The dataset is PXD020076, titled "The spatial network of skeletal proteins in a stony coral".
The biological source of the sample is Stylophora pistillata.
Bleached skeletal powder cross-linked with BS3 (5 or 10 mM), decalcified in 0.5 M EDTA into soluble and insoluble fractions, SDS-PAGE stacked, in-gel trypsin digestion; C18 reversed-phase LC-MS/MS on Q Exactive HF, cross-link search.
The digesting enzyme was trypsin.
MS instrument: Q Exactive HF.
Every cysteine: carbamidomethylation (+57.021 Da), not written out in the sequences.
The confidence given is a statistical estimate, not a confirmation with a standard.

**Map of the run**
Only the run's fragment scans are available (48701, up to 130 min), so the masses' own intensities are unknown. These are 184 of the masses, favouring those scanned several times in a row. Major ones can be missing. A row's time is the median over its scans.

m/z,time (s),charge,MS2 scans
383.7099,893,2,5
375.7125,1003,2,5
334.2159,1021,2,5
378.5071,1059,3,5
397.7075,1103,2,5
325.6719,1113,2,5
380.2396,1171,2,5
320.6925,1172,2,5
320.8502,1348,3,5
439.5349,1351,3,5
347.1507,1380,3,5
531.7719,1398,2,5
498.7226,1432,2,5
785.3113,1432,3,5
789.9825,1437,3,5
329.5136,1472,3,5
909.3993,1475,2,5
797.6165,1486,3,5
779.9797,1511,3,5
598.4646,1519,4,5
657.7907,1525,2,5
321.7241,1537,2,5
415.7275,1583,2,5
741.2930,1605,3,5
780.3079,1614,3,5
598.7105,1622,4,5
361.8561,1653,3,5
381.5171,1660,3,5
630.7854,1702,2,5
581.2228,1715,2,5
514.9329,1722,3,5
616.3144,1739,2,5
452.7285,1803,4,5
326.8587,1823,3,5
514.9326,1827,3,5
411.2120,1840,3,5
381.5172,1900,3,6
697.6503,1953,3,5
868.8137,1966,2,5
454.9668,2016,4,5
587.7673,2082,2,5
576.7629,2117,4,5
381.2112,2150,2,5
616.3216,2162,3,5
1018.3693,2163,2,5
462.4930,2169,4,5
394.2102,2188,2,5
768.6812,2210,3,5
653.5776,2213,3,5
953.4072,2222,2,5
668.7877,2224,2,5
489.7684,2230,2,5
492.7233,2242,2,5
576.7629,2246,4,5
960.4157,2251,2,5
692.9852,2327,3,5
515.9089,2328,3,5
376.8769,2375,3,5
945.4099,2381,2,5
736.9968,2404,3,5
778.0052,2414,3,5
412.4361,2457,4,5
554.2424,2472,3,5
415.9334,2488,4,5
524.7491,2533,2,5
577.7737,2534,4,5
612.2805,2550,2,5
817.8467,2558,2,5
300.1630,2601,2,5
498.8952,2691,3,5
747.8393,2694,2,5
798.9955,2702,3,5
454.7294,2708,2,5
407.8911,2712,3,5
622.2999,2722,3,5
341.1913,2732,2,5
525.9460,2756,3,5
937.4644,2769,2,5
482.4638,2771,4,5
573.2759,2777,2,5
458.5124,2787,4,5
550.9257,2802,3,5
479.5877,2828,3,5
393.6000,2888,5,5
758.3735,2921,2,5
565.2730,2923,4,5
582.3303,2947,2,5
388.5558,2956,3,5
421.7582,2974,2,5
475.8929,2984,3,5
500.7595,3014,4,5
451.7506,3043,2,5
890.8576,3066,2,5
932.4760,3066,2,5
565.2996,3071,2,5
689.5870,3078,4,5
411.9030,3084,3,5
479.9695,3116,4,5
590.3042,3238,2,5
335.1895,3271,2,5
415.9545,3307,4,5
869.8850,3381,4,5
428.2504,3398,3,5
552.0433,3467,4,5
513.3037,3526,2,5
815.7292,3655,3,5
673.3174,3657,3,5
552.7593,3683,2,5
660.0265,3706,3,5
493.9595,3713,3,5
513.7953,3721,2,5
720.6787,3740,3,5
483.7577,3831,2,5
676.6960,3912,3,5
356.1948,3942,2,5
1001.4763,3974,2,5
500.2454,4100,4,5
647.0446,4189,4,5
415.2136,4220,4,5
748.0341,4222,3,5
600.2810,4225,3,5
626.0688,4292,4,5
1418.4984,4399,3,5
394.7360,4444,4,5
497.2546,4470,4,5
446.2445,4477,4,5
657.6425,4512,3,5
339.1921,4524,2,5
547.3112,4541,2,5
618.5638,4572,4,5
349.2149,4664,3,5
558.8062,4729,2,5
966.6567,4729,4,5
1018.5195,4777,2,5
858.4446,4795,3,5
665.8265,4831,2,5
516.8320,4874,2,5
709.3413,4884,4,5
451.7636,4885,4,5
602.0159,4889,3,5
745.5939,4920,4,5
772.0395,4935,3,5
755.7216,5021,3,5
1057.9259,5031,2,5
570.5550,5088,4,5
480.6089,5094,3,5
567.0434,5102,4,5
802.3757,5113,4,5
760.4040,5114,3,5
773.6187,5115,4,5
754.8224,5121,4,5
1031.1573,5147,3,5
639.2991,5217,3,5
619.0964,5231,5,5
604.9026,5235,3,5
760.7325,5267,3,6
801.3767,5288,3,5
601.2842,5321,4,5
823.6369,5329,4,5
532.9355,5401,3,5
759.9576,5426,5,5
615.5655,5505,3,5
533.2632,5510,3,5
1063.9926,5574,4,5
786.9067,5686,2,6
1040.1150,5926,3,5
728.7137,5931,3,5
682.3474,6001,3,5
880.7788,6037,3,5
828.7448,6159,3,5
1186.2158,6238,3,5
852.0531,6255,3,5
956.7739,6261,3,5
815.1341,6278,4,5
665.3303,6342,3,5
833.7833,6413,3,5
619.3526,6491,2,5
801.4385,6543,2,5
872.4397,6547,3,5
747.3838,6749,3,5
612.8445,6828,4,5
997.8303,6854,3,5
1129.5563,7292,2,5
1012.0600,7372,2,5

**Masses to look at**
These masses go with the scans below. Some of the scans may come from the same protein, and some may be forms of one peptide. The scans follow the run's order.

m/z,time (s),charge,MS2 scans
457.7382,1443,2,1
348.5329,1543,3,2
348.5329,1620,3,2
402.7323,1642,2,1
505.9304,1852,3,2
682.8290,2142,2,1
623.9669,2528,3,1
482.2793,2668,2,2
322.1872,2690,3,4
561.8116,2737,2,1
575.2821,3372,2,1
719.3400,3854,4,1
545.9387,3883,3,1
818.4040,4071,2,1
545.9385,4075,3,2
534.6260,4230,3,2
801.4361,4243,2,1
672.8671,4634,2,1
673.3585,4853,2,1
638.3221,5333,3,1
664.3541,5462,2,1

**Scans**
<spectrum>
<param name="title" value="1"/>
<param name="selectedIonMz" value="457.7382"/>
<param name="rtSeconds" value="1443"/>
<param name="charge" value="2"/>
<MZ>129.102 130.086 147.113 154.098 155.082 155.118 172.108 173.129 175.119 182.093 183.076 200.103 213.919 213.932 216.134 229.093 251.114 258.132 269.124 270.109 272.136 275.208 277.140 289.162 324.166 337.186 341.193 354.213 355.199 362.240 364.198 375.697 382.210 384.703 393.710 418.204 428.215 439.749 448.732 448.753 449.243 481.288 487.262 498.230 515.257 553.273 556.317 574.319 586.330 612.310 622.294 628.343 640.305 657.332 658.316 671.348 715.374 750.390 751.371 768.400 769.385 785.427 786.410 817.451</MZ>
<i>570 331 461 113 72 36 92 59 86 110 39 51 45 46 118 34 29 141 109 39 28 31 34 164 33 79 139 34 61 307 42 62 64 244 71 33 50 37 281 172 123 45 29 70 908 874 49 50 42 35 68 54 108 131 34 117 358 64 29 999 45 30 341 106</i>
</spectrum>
Peak identities:
mz,ion
175.119,y1
289.162,y2
418.204,y3
515.257,y4
258.132,y4^2
628.343,y5
715.374,y6
786.410,y7
393.710,y7^2
200.103,b2
272.136,y2-NH3
498.230,y4-NH3
768.400,y7-H2O
769.385,y7-NH3
384.703,y7-H2O^2
182.093,b2-H2O
183.076,b2-NH3
269.124,b3-H2O
270.109,b3-NH3
382.210,b4-H2O
172.108,a2
448.732,precursor-H2O^2
Call: QASIPENR (99%)

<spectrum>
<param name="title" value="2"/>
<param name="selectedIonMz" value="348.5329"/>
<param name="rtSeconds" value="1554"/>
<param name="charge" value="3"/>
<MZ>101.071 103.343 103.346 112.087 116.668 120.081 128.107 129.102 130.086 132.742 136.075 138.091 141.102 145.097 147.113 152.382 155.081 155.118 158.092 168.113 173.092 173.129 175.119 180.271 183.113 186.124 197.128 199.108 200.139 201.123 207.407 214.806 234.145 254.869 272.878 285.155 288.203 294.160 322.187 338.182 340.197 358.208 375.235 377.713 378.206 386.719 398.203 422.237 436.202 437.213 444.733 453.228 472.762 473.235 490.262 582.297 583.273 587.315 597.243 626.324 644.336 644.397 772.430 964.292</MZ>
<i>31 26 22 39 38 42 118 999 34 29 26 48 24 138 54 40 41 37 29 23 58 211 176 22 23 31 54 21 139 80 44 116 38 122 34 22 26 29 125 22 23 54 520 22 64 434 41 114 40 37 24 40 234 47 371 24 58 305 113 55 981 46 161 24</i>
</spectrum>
Peak identities:
mz,ion
175.119,y1
288.203,y2
375.235,y3
490.262,y4
587.315,y5
294.160,y5^2
644.336,y6
772.430,y7
386.719,y7^2
422.237,y8^2
472.762,y9^2
201.123,b2
158.092,y1-NH3
358.208,y3-NH3
473.235,y4-NH3
285.155,y5-H2O^2
626.324,y6-H2O
377.713,y7-H2O^2
378.206,y7-NH3^2
183.113,b2-H2O
173.129,a2
145.097,internal TA-CO
155.081,internal GP
173.092,internal TA
186.124,internal KG
200.139,internal AK
398.203,internal KGPN(+0.98)
112.087,Imm-R-NH3
Call: VTAKGPN(+0.98)SIR (99%)

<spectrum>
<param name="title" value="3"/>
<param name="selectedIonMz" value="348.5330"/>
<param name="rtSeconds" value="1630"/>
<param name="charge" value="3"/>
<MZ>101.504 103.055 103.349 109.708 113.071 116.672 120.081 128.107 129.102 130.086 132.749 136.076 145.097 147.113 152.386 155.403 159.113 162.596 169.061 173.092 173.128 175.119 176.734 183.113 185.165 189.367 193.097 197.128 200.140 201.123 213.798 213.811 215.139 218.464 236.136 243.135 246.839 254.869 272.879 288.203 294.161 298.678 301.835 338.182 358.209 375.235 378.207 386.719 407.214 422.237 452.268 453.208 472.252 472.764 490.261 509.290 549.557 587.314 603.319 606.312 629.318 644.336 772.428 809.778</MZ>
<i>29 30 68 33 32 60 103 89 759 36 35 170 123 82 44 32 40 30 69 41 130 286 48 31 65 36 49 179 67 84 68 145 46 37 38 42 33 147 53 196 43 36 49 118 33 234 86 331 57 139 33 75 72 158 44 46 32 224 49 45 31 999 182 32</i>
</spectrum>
The same precursor as scan 2. Shared peaks include scan 2's y4, y5, y5^2, y6, y7, y7^2, y8^2 and y9^2.
Peak identities:
mz,ion
175.119,y1
288.203,y2
375.235,y3
490.261,y4
587.314,y5
294.161,y5^2
644.336,y6
772.428,y7
386.719,y7^2
422.237,y8^2
472.764,y9^2
201.123,b2
358.209,y3-NH3
472.252,y4-H2O
378.207,y7-NH3^2
183.113,b2-H2O
173.128,a2
145.097,internal TA-CO
173.092,internal TA
200.140,internal AK
Call: VTAKGPN(+0.98)SIR (99%)

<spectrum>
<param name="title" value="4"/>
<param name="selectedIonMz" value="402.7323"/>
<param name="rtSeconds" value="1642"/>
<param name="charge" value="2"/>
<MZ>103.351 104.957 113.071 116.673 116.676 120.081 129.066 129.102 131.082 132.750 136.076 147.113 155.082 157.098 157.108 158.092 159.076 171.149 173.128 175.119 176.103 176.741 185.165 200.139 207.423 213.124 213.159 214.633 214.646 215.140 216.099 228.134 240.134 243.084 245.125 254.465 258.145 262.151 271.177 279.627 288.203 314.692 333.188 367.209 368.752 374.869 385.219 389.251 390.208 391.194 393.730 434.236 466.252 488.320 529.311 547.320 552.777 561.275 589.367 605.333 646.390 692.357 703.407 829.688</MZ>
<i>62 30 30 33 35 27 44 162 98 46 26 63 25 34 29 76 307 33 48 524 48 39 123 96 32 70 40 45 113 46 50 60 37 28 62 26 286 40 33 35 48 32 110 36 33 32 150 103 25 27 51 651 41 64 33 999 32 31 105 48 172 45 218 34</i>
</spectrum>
Peak identities:
mz,ion
175.119,y1
262.151,y2
333.188,y3
434.236,y4
547.320,y5
646.390,y6
703.407,y7
159.076,b2
258.145,b3
157.108,y1-H2O
158.092,y1-NH3
245.125,y2-NH3
529.311,y5-H2O
314.692,y6-H2O^2
240.134,b3-H2O
131.082,a2
393.730,precursor-H2O^2
129.102,internal GV-CO
157.098,internal GV
185.165,internal VI-CO
213.159,internal VI
215.140,internal IT
Call: TGVITASR (99%)

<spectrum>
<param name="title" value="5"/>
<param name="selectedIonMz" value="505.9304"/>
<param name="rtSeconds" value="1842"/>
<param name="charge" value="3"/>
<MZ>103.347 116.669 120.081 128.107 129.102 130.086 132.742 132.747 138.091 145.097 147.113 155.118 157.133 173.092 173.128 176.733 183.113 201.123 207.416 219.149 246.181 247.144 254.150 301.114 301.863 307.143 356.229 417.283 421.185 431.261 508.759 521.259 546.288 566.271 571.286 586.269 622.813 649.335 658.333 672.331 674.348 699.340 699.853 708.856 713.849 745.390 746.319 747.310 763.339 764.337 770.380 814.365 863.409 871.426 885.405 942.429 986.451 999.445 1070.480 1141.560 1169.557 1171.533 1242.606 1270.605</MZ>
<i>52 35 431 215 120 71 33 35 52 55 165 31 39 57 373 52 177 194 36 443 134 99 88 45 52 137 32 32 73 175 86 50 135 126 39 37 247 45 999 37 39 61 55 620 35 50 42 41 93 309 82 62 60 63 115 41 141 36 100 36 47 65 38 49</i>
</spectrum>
Peak identities:
mz,ion
147.113,y1
246.181,y2
431.261,y4
546.288,y5
674.348,y7
745.390,y8
508.759,y10^2
566.271,y11^2
622.813,y12^2
658.333,y13^2
708.856,y14^2
201.123,b2
1270.605,b13
129.102,y1-H2O
130.086,y1-NH3
356.229,y3-H2O
699.853,y14-H2O^2
183.113,b2-H2O
254.150,b3-H2O
173.128,a2
1242.606,a13
145.097,internal TA-CO
173.092,internal TA
301.114,internal N(+0.98)GQ
Call: VTAIDRDAGAN(+0.98)GQVK (99%)

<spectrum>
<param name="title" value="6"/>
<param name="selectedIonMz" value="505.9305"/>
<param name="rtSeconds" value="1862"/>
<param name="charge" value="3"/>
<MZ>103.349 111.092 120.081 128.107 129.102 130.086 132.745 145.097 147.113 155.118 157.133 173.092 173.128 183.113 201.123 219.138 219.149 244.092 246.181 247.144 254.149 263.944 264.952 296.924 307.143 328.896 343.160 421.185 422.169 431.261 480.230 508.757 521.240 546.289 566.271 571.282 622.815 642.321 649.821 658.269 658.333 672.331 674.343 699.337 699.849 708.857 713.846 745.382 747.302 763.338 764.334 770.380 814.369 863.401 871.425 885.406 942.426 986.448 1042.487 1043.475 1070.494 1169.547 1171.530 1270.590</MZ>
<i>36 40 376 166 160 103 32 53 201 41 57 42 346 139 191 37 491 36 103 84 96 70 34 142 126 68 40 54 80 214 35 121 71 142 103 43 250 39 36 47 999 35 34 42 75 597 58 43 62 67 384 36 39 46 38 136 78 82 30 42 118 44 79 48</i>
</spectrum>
The same precursor as scan 5 and at about the same time. Recurring here: that scan's y5, y7, y8, y10^2, y11^2, y12^2, y13^2 and y14^2.
Peak identities:
mz,ion
147.113,y1
246.181,y2
431.261,y4
546.289,y5
674.343,y7
745.382,y8
508.757,y10^2
566.271,y11^2
622.815,y12^2
658.333,y13^2
708.857,y14^2
201.123,b2
1270.590,b13
129.102,y1-H2O
130.086,y1-NH3
649.821,y13-NH3^2
699.849,y14-H2O^2
183.113,b2-H2O
254.149,b3-H2O
173.128,a2
145.097,internal TA-CO
173.092,internal TA
244.092,internal DAG
Call: VTAIDRDAGAN(+0.98)GQVK (99%)

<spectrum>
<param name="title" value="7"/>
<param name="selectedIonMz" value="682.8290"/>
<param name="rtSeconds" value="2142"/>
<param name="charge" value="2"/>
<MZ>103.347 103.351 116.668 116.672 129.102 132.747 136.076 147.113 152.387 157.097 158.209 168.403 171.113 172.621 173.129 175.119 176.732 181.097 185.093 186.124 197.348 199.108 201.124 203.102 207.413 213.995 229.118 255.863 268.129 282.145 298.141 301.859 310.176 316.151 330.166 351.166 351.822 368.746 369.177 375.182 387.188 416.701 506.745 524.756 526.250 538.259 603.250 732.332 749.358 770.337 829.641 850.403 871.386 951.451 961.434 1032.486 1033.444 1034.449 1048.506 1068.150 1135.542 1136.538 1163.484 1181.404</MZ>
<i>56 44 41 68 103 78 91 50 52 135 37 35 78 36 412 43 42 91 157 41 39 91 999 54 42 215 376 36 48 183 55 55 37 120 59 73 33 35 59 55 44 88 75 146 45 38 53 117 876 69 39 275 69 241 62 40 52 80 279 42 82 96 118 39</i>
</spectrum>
Peak identities:
mz,ion
147.113,y1
310.176,y2
538.259,y4
749.358,y6
375.182,y6^2
850.403,y7
951.451,y8
1048.506,y9
524.756,y9^2
1135.542,y10
229.118,b2
316.151,b3
129.102,y1-H2O
732.332,y6-NH3
416.701,y7-H2O^2
298.141,b3-H2O
201.124,a2
157.097,internal SP-CO
171.113,internal PT-CO
181.097,internal PT-H2O
185.093,internal SP
199.108,internal PT
203.102,internal TT
387.188,internal SPTT
603.250,internal PNNNY
136.076,Imm-Y
1136.538,y10 iso1
Call: DISPTTPNNNYK isolated at M+1 (99%)

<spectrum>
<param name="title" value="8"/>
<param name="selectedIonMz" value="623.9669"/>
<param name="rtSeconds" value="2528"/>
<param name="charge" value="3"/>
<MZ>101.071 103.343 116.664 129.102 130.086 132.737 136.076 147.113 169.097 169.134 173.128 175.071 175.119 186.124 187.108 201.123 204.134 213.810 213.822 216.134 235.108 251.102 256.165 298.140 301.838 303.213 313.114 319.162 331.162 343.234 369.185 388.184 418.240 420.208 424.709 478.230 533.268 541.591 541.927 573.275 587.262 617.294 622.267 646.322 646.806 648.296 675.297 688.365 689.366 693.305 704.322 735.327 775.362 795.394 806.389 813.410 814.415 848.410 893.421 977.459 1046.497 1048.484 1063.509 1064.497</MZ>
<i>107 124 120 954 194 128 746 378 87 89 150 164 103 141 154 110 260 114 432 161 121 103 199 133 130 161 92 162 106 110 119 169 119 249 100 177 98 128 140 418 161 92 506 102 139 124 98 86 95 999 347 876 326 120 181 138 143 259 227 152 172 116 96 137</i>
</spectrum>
Peak identities:
mz,ion
147.113,y1
204.134,y2
319.162,y3
420.208,y4
622.267,y6
693.305,y7
806.389,y8
893.421,y9
813.410,b8
1063.509,b10
129.102,y1-H2O
130.086,y1-NH3
186.124,y2-H2O
187.108,y2-NH3
675.297,y7-H2O
313.114,b3-H2O
795.394,b8-H2O
175.071,a2
101.071,Imm-Q
136.076,Imm-Y
814.415,b8 iso1
Call: DSQGKPVTYSIASDTDGK isolated at M+1 (99%)

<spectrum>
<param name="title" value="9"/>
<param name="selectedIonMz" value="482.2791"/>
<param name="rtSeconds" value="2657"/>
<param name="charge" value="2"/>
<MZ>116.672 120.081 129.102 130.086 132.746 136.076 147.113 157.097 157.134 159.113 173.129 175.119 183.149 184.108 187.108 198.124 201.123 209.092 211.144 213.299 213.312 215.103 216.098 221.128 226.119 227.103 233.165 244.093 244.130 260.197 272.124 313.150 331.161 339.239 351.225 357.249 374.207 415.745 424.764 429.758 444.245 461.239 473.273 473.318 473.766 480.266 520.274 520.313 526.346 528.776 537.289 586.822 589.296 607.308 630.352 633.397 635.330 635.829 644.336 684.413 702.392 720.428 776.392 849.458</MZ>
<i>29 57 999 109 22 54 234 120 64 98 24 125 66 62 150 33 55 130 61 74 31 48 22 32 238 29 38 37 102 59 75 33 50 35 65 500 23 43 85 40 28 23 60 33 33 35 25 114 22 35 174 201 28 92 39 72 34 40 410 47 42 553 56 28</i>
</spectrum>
Peak identities:
mz,ion
147.113,y1
260.197,y2
357.249,y3
520.313,y4
633.397,y5
720.428,y6
424.764,y7^2
244.130,b2
331.161,b3
444.245,b4
607.308,b5
129.102,y1-H2O
130.086,y1-NH3
339.239,y3-H2O
226.119,b2-H2O
227.103,b2-NH3
313.150,b3-H2O
589.296,b5-H2O
473.273,precursor-H2O^2
473.766,precursor-NH3^2
374.207,internal LYP
461.239,internal SLYP
136.076,Imm-Y
Call: DKSLYPLK (99%)

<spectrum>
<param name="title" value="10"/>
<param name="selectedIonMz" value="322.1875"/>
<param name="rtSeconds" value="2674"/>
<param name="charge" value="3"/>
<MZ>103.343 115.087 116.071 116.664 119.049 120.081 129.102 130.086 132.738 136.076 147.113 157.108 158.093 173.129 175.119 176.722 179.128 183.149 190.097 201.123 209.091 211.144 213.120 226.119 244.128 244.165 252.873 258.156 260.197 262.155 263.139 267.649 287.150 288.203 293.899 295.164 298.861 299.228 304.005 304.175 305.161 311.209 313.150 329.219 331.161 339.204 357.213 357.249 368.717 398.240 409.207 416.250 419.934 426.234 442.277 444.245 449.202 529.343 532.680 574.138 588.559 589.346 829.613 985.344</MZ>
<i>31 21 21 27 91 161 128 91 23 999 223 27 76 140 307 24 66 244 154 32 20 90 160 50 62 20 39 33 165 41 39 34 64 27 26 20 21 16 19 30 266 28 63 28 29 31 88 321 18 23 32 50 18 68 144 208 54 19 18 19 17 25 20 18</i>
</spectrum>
Peak identities:
mz,ion
147.113,y1
260.197,y2
357.249,y3
179.128,y3^2
244.128,b2
331.161,b3
444.245,b4
129.102,y1-H2O
130.086,y1-NH3
416.250,y7-NH3^2
226.119,b2-H2O
313.150,b3-H2O
426.234,b4-H2O
173.129,internal SL-CO
183.149,internal PL-CO
201.123,internal SL
211.144,internal PL
311.209,internal KSL-H2O
329.219,internal KSL
136.076,Imm-Y
Call: DKSLYPLK isolated at M+1 (90%)

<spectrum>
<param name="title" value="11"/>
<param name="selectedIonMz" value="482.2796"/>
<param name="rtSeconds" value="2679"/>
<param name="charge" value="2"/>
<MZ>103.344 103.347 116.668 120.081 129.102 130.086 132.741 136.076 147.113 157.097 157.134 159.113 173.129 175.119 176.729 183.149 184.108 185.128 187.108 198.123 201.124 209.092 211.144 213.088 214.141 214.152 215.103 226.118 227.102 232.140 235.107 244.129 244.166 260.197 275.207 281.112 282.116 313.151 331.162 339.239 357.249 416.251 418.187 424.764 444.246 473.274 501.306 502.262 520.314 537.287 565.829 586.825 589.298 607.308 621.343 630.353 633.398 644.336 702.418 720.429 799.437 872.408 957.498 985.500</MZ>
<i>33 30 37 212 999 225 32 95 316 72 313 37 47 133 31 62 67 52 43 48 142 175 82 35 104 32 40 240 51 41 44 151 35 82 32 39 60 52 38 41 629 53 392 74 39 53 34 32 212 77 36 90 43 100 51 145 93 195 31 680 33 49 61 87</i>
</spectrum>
Same precursor as scan 9 and at about the same time. The peaks in common include that scan's b5, y1, y2, y3, y4, y5, y6 and y7^2.
Peak identities:
mz,ion
147.113,y1
260.197,y2
357.249,y3
520.314,y4
633.398,y5
720.429,y6
424.764,y7^2
244.129,b2
331.162,b3
444.246,b4
607.308,b5
129.102,y1-H2O
130.086,y1-NH3
339.239,y3-H2O
702.418,y6-H2O
416.251,y7-NH3^2
226.118,b2-H2O
227.102,b2-NH3
313.151,b3-H2O
589.298,b5-H2O
799.437,b7-H2O
473.274,precursor-H2O^2
173.129,internal SL-CO
183.149,internal PL-CO
201.124,internal SL
211.144,internal PL
136.076,Imm-Y
Call: DKSLYPLK (99%)

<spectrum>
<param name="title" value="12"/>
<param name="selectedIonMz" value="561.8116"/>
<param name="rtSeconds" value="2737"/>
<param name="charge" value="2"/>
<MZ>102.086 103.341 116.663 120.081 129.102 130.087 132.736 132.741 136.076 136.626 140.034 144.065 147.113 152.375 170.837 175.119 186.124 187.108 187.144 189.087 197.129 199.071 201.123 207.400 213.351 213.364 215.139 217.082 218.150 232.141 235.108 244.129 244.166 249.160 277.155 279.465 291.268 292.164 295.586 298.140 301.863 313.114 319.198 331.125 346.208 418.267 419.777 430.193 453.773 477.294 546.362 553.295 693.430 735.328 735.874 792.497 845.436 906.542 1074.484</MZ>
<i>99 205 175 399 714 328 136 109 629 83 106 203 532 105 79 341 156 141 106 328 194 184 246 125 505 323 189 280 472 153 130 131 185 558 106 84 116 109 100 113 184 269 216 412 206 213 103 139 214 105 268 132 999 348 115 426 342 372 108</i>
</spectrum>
Peak identities:
mz,ion
147.113,y1
218.150,y2
319.198,y3
418.267,y4
546.362,y5
693.430,y6
792.497,y7
906.542,y8
453.773,y8^2
217.082,b2
331.125,b3
430.193,b4
129.102,y1-H2O
130.087,y1-NH3
201.123,y2-NH3
199.071,b2-H2O
313.114,b3-H2O
189.087,a2
553.295,precursor-NH3^2
120.081,Imm-F
Call: DTNVFKVTAK (99%)

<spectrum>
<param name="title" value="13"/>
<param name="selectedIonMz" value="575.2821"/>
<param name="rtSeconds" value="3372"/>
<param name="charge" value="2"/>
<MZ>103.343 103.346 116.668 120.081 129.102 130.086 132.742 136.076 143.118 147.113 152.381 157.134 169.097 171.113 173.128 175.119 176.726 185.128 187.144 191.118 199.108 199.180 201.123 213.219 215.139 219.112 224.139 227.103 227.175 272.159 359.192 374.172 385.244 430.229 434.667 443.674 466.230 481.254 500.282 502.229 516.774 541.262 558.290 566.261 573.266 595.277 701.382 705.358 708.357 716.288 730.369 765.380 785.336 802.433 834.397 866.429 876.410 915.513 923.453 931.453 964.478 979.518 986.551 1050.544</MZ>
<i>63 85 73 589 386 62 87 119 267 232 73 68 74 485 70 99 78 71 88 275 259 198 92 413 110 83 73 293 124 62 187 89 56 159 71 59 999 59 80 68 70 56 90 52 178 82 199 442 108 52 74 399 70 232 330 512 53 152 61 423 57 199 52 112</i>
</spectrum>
Peak identities:
mz,ion
147.113,y1
359.192,y3
430.229,y4
558.290,y5
705.358,y6
834.397,y7
931.453,y8
466.230,y8^2
219.112,b2
129.102,y1-H2O
130.086,y1-NH3
541.262,y5-NH3
191.118,a2
374.172,internal PEF
502.229,internal PEFQ
573.266,internal PEFQA
120.081,Imm-F
Call: FAPEFQAPN(+0.98)K (98%)

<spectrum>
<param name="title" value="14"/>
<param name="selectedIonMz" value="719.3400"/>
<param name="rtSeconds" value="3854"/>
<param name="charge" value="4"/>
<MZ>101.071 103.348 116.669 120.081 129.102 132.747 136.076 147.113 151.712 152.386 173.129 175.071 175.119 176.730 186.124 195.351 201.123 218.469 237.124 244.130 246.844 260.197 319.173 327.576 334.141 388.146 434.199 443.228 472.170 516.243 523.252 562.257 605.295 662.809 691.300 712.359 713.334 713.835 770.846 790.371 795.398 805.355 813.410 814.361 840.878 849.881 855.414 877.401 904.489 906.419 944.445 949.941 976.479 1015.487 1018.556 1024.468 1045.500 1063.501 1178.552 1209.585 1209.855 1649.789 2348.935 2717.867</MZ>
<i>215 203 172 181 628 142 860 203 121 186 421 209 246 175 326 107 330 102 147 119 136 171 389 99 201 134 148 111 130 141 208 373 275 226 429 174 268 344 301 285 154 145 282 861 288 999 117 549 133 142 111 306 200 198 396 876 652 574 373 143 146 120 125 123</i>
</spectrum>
Peak identities:
mz,ion
175.119,y1
319.173,y3
434.199,y4
562.257,y5
691.300,y6
790.371,y7
877.401,y8
1024.468,y9
1209.585,y11
605.295,y11^2
662.809,y12^2
713.334,y13^2
770.846,y14^2
814.361,y15^2
849.881,y16^2
906.419,y17^2
949.941,y18^2
388.146,b4
516.243,b5
712.359,b7
813.410,b8
976.479,b9
1063.501,b10
805.355,y15-H2O^2
840.878,y16-H2O^2
795.398,b8-H2O
1045.500,b10-H2O
523.252,b10-H2O^2
175.071,a2
173.129,internal VT-CO
186.124,internal GK
201.123,internal VT
101.071,Imm-Q
120.081,Imm-F
136.076,Imm-Y
713.835,y13^2 iso1
Call: DSQGKPVTYSIASDTDGKFSVEQDSGR (99%)

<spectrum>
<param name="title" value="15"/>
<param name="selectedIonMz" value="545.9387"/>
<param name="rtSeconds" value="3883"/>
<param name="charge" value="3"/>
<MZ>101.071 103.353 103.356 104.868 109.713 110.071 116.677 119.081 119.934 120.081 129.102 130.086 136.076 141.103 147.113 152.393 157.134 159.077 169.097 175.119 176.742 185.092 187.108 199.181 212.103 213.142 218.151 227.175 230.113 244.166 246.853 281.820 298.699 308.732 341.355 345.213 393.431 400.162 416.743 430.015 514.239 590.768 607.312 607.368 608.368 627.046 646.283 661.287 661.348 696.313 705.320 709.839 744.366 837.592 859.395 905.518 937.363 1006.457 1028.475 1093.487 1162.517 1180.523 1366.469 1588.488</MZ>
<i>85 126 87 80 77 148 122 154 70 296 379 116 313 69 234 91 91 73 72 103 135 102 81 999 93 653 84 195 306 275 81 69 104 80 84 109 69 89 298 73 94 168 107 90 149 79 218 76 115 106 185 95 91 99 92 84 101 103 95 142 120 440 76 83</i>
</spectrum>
Peak identities:
mz,ion
147.113,y1
244.166,y2
345.213,y3
607.312,y5
744.366,y6
859.395,y7
1006.457,y8
1093.487,y9
1180.523,y10
590.768,y10^2
705.320,y12^2
227.175,b2
129.102,y1-H2O
130.086,y1-NH3
1162.517,y10-H2O
646.283,y11-NH3^2
696.313,y12-H2O^2
199.181,a2
212.103,internal TQ-H2O
230.113,internal TQ
400.162,internal FDH
101.071,Imm-Q
110.071,Imm-H
120.081,Imm-F
Call: LITQSSFDHFDTPK (99%)

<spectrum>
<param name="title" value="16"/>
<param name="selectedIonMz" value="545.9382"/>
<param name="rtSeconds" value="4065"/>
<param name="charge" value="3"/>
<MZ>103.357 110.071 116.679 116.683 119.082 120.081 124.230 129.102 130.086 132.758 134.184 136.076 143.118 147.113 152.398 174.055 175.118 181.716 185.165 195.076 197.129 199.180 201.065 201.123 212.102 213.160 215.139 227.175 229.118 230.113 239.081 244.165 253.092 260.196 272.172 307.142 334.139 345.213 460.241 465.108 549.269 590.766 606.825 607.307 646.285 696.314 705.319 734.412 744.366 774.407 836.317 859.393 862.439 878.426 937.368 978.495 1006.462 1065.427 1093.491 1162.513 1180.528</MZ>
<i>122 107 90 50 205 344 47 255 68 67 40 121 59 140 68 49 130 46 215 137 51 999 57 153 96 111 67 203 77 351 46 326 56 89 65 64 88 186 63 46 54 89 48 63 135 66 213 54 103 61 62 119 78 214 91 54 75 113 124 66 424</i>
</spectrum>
The same precursor as scan 15, but 3 min later. The peaks in common include scan 15's y5, y6, y7, y8, y9, y10, y10^2 and y12^2.
Peak identities:
mz,ion
147.113,y1
244.165,y2
345.213,y3
460.241,y4
607.307,y5
744.366,y6
859.393,y7
1006.462,y8
1093.491,y9
1180.528,y10
590.766,y10^2
705.319,y12^2
227.175,b2
129.102,y1-H2O
130.086,y1-NH3
1162.513,y10-H2O
646.285,y11-NH3^2
696.314,y12-H2O^2
199.180,a2
197.129,internal IT-H2O
212.102,internal TQ-H2O
215.139,internal IT
230.113,internal TQ
253.092,internal DH
110.071,Imm-H
120.081,Imm-F
Call: LITQSSFDHFDTPK (99%)

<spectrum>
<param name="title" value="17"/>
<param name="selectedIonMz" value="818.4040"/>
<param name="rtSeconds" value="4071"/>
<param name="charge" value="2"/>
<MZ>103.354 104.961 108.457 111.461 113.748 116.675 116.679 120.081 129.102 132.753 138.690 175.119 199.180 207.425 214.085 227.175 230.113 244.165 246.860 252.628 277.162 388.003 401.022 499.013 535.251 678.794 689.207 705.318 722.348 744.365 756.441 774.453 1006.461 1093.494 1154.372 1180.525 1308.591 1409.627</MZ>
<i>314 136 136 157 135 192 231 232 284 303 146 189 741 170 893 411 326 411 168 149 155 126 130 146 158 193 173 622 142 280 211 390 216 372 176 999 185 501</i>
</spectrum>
Same neutral mass as scan 16, in a different charge state and at about the same time. Recurring here: that scan's b2, y2, y6, y8, y9, y10 and y12^2.
Peak identities:
mz,ion
244.165,y2
744.365,y6
1006.461,y8
1093.494,y9
1180.525,y10
1308.591,y11
1409.627,y12
705.318,y12^2
227.175,b2
129.102,y1-H2O
199.180,a2
230.113,internal TQ
120.081,Imm-F
Call: LITQSSFDHFDTPK (99%)

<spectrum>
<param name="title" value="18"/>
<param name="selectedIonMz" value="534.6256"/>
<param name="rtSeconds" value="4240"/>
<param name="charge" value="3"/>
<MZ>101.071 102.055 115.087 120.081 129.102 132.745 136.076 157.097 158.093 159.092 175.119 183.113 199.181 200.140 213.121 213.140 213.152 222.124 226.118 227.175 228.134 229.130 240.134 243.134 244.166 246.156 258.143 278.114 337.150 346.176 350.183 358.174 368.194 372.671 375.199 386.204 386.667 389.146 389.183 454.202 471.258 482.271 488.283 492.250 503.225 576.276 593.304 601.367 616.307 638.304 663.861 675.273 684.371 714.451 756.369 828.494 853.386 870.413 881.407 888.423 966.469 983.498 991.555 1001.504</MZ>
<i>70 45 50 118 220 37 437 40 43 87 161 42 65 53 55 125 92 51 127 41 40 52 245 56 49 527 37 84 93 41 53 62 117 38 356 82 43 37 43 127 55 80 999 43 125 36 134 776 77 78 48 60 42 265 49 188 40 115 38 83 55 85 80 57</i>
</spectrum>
Peak identities:
mz,ion
175.119,y1
246.156,y2
375.199,y3
488.283,y4
601.367,y5
714.451,y6
828.494,y7
991.555,y8
258.143,b2
386.204,b3
888.423,b7
1001.504,b8
158.093,y1-NH3
229.130,y2-NH3
358.174,y3-NH3
471.258,y4-NH3
663.861,y11-H2O^2
240.134,b2-H2O
368.194,b3-H2O
593.304,b5-H2O
756.369,b6-H2O
870.413,b7-H2O
983.498,b8-H2O
492.250,b8-H2O^2
102.055,a1
199.181,internal LL-CO
200.140,internal NL-CO
226.118,internal QP
227.175,internal LL
228.134,internal NL
243.134,internal IE
278.114,internal YN
389.183,internal PQY
482.271,internal KQPQ
503.225,internal PQYN
616.307,internal PQYNL
101.071,Imm-Q
136.076,Imm-Y
Call: EKQPQYNLLIEAR (99%)

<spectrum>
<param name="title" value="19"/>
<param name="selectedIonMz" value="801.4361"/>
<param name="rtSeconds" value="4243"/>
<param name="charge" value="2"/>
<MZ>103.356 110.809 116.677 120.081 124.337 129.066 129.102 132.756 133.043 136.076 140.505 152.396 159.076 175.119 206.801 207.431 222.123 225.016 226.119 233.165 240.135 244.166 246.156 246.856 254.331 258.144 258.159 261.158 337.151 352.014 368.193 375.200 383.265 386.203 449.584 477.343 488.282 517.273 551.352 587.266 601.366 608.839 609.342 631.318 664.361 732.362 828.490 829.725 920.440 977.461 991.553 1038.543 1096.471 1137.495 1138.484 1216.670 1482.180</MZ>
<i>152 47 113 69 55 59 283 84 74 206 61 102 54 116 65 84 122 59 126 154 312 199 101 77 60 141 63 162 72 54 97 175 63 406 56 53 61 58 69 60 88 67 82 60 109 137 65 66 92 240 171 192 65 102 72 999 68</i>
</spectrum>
Same neutral mass as scan 18, in a different charge state and at about the same time. Shared peaks include scan 18's b3, y1, y2, y3, y4, y5, y7 and y8.
Peak identities:
mz,ion
175.119,y1
246.156,y2
375.200,y3
488.282,y4
601.366,y5
828.490,y7
991.553,y8
1216.670,y10
608.839,y10^2
258.144,b2
386.203,b3
664.361,y11-NH3^2
240.135,b2-H2O
368.193,b3-H2O
226.119,internal QP
136.076,Imm-Y
609.342,y10^2 iso1
Call: EKQPQYNLLIEAR (99%)

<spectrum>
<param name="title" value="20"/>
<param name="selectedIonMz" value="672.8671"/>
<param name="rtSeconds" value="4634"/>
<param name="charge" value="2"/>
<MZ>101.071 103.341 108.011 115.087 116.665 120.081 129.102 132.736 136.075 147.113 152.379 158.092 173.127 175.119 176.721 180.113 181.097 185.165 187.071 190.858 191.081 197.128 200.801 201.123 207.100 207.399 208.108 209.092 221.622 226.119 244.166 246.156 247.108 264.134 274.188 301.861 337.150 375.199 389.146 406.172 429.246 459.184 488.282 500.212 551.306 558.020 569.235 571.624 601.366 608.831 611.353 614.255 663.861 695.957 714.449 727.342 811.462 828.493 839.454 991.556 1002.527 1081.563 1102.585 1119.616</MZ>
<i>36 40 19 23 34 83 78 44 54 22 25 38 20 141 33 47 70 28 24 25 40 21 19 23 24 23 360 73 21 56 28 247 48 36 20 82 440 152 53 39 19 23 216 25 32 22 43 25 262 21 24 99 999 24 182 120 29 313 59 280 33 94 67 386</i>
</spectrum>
Compared with scan 18, the neutral mass is about 257.14 Da lighter. Recurring here: scan 18's y1, y2, y3, y4, y5, y6, y7 and y8.
Peak identities:
mz,ion
175.119,y1
246.156,y2
375.199,y3
488.282,y4
601.366,y5
714.449,y6
828.493,y7
991.556,y8
1119.616,y9
226.119,b2
158.092,y1-NH3
811.462,y7-NH3
1102.585,y9-NH3
551.306,y9-H2O^2
208.108,b2-H2O
209.092,b2-NH3
337.150,b3-NH3
500.212,b4-NH3
614.255,b5-NH3
727.342,b6-NH3
1081.563,b9-H2O
101.071,a1
663.861,precursor-H2O^2
406.172,internal QYN
136.075,Imm-Y
Call: QPQYNLLIEAR (99%)

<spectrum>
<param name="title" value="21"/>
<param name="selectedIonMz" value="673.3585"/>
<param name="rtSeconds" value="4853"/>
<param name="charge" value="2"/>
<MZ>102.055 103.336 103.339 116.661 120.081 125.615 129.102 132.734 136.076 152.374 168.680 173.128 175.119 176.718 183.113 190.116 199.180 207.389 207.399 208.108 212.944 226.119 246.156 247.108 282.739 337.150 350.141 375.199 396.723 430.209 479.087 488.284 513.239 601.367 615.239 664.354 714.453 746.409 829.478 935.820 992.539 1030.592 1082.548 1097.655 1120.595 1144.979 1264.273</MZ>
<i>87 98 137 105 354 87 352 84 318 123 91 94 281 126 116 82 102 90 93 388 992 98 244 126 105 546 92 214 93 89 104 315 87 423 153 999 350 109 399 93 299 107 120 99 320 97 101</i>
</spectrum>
Relative to scan 20, this peptide measures about 0.98 Da heavier. Shared peaks include scan 20's b2, y1, y2, y3, y4, y5 and y6. Shifted by that mass: scan 20's y7 to 829.478, y8 to 992.539, y9 to 1120.595.
Peak identities:
mz,ion
175.119,y1
246.156,y2
375.199,y3
488.284,y4
601.367,y5
714.453,y6
829.478,y7
992.539,y8
1120.595,y9
226.119,b2
208.108,b2-H2O
337.150,b3-NH3
615.239,b5-NH3
1082.548,b9-H2O
664.354,precursor-H2O^2
102.055,Imm-E
136.076,Imm-Y
Call: QPQYN(+0.98)LLIEAR (99%)

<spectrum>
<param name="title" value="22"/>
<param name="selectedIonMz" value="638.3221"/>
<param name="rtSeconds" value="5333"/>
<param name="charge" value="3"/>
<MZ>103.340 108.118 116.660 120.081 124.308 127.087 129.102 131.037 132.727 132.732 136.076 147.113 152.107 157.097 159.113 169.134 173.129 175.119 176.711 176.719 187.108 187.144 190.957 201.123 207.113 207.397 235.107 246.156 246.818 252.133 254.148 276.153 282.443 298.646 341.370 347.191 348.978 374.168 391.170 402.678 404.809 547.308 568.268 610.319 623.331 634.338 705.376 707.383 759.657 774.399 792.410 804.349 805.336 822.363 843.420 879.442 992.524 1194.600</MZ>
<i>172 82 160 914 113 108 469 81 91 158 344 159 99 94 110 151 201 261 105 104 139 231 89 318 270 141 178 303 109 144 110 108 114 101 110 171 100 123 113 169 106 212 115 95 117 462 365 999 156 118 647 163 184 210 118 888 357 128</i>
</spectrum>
Peak identities:
mz,ion
147.113,y1
276.153,y2
347.191,y3
547.308,y5
634.338,y6
705.376,y7
792.410,y8
879.442,y9
992.524,y10
235.107,b2
822.363,b8
129.102,y1-H2O
774.399,y8-H2O
804.349,b8-H2O
805.336,b8-NH3
207.113,a2
157.097,internal GV
173.129,internal SL-CO
201.123,internal SL
120.081,Imm-F
Call: FSLDSNTGVLSSASSLAEK (99%)

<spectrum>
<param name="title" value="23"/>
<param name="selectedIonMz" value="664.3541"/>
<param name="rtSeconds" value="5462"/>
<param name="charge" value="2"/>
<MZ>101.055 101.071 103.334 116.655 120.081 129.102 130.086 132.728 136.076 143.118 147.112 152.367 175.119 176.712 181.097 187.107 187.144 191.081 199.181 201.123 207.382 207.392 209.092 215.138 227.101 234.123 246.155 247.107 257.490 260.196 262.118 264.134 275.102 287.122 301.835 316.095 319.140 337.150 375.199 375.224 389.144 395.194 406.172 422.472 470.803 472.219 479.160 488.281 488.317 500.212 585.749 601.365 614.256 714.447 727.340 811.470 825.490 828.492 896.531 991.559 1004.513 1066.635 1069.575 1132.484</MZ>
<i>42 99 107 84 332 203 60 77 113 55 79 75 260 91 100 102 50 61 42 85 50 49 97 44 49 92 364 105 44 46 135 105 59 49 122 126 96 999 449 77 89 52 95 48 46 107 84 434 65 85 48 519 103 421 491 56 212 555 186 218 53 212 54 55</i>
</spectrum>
Against scan 20, this peptide measures about 17.03 Da lighter. The peaks in common include that scan's y1, y2, y3, y4, y5, y6, y7 and y8. Shifted by that mass: scan 20's b2 to 209.092.
Peak identities:
mz,ion
175.119,y1
246.155,y2
375.199,y3
488.281,y4
601.365,y5
714.447,y6
828.492,y7
991.559,y8
209.092,b2
337.150,b3
500.212,b4
614.256,b5
727.340,b6
811.470,y7-NH3
191.081,b2-H2O
319.140,b3-H2O
181.097,a2
472.219,a4
406.172,internal QYN
101.071,Imm-Q
136.076,Imm-Y
Call: (-17.03)-QPQYNLLIEAR (99%)

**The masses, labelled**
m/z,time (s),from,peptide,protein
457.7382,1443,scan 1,QASIPENR,FAT4
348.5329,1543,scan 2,VTAKGPN(+0.98)SIR,FAT4
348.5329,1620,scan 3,VTAKGPN(+0.98)SIR,FAT4
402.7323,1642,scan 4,TGVITASR,FAT4
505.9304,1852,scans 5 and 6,VTAIDRDAGAN(+0.98)GQVK,FAT4
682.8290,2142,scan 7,DISPTTPNNNYK isolated at M+1,FAT4
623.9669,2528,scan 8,DSQGKPVTYSIASDTDGK isolated at M+1,FAT4
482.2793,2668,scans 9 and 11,DKSLYPLK,FAT4
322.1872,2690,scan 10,DKSLYPLK isolated at M+1,FAT4
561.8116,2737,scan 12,DTNVFKVTAK,FAT4
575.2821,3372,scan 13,FAPEFQAPN(+0.98)K,FAT4
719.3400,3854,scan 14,DSQGKPVTYSIASDTDGKFSVEQDSGR,FAT4
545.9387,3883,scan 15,LITQSSFDHFDTPK,FAT4
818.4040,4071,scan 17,LITQSSFDHFDTPK,FAT4
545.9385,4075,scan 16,LITQSSFDHFDTPK,FAT4
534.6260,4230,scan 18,EKQPQYNLLIEAR,FAT4
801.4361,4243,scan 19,EKQPQYNLLIEAR,FAT4
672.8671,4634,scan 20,QPQYNLLIEAR,FAT4
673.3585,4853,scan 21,QPQYN(+0.98)LLIEAR,FAT4
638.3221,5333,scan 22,FSLDSNTGVLSSASSLAEK,FAT4
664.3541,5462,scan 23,(-17.03)-QPQYNLLIEAR,FAT4

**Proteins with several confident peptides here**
- Scans 1, 2, 3, 4, 5, 6, 7, 8, 9, 10, 11, 12, 13, 14, 15, 16, 17, 18, 19, 20, 21, 22 and 23: 14 peptides of Protocadherin Fat 4 (FAT4, A0A2B4T2G2). These scans cover residues 457-466, 470-477, 533-553, 696-722, 844-857, 941-959, 1012-1027, 1119-1133, 1149-1156 and 1217-1228 of its 4500 residues.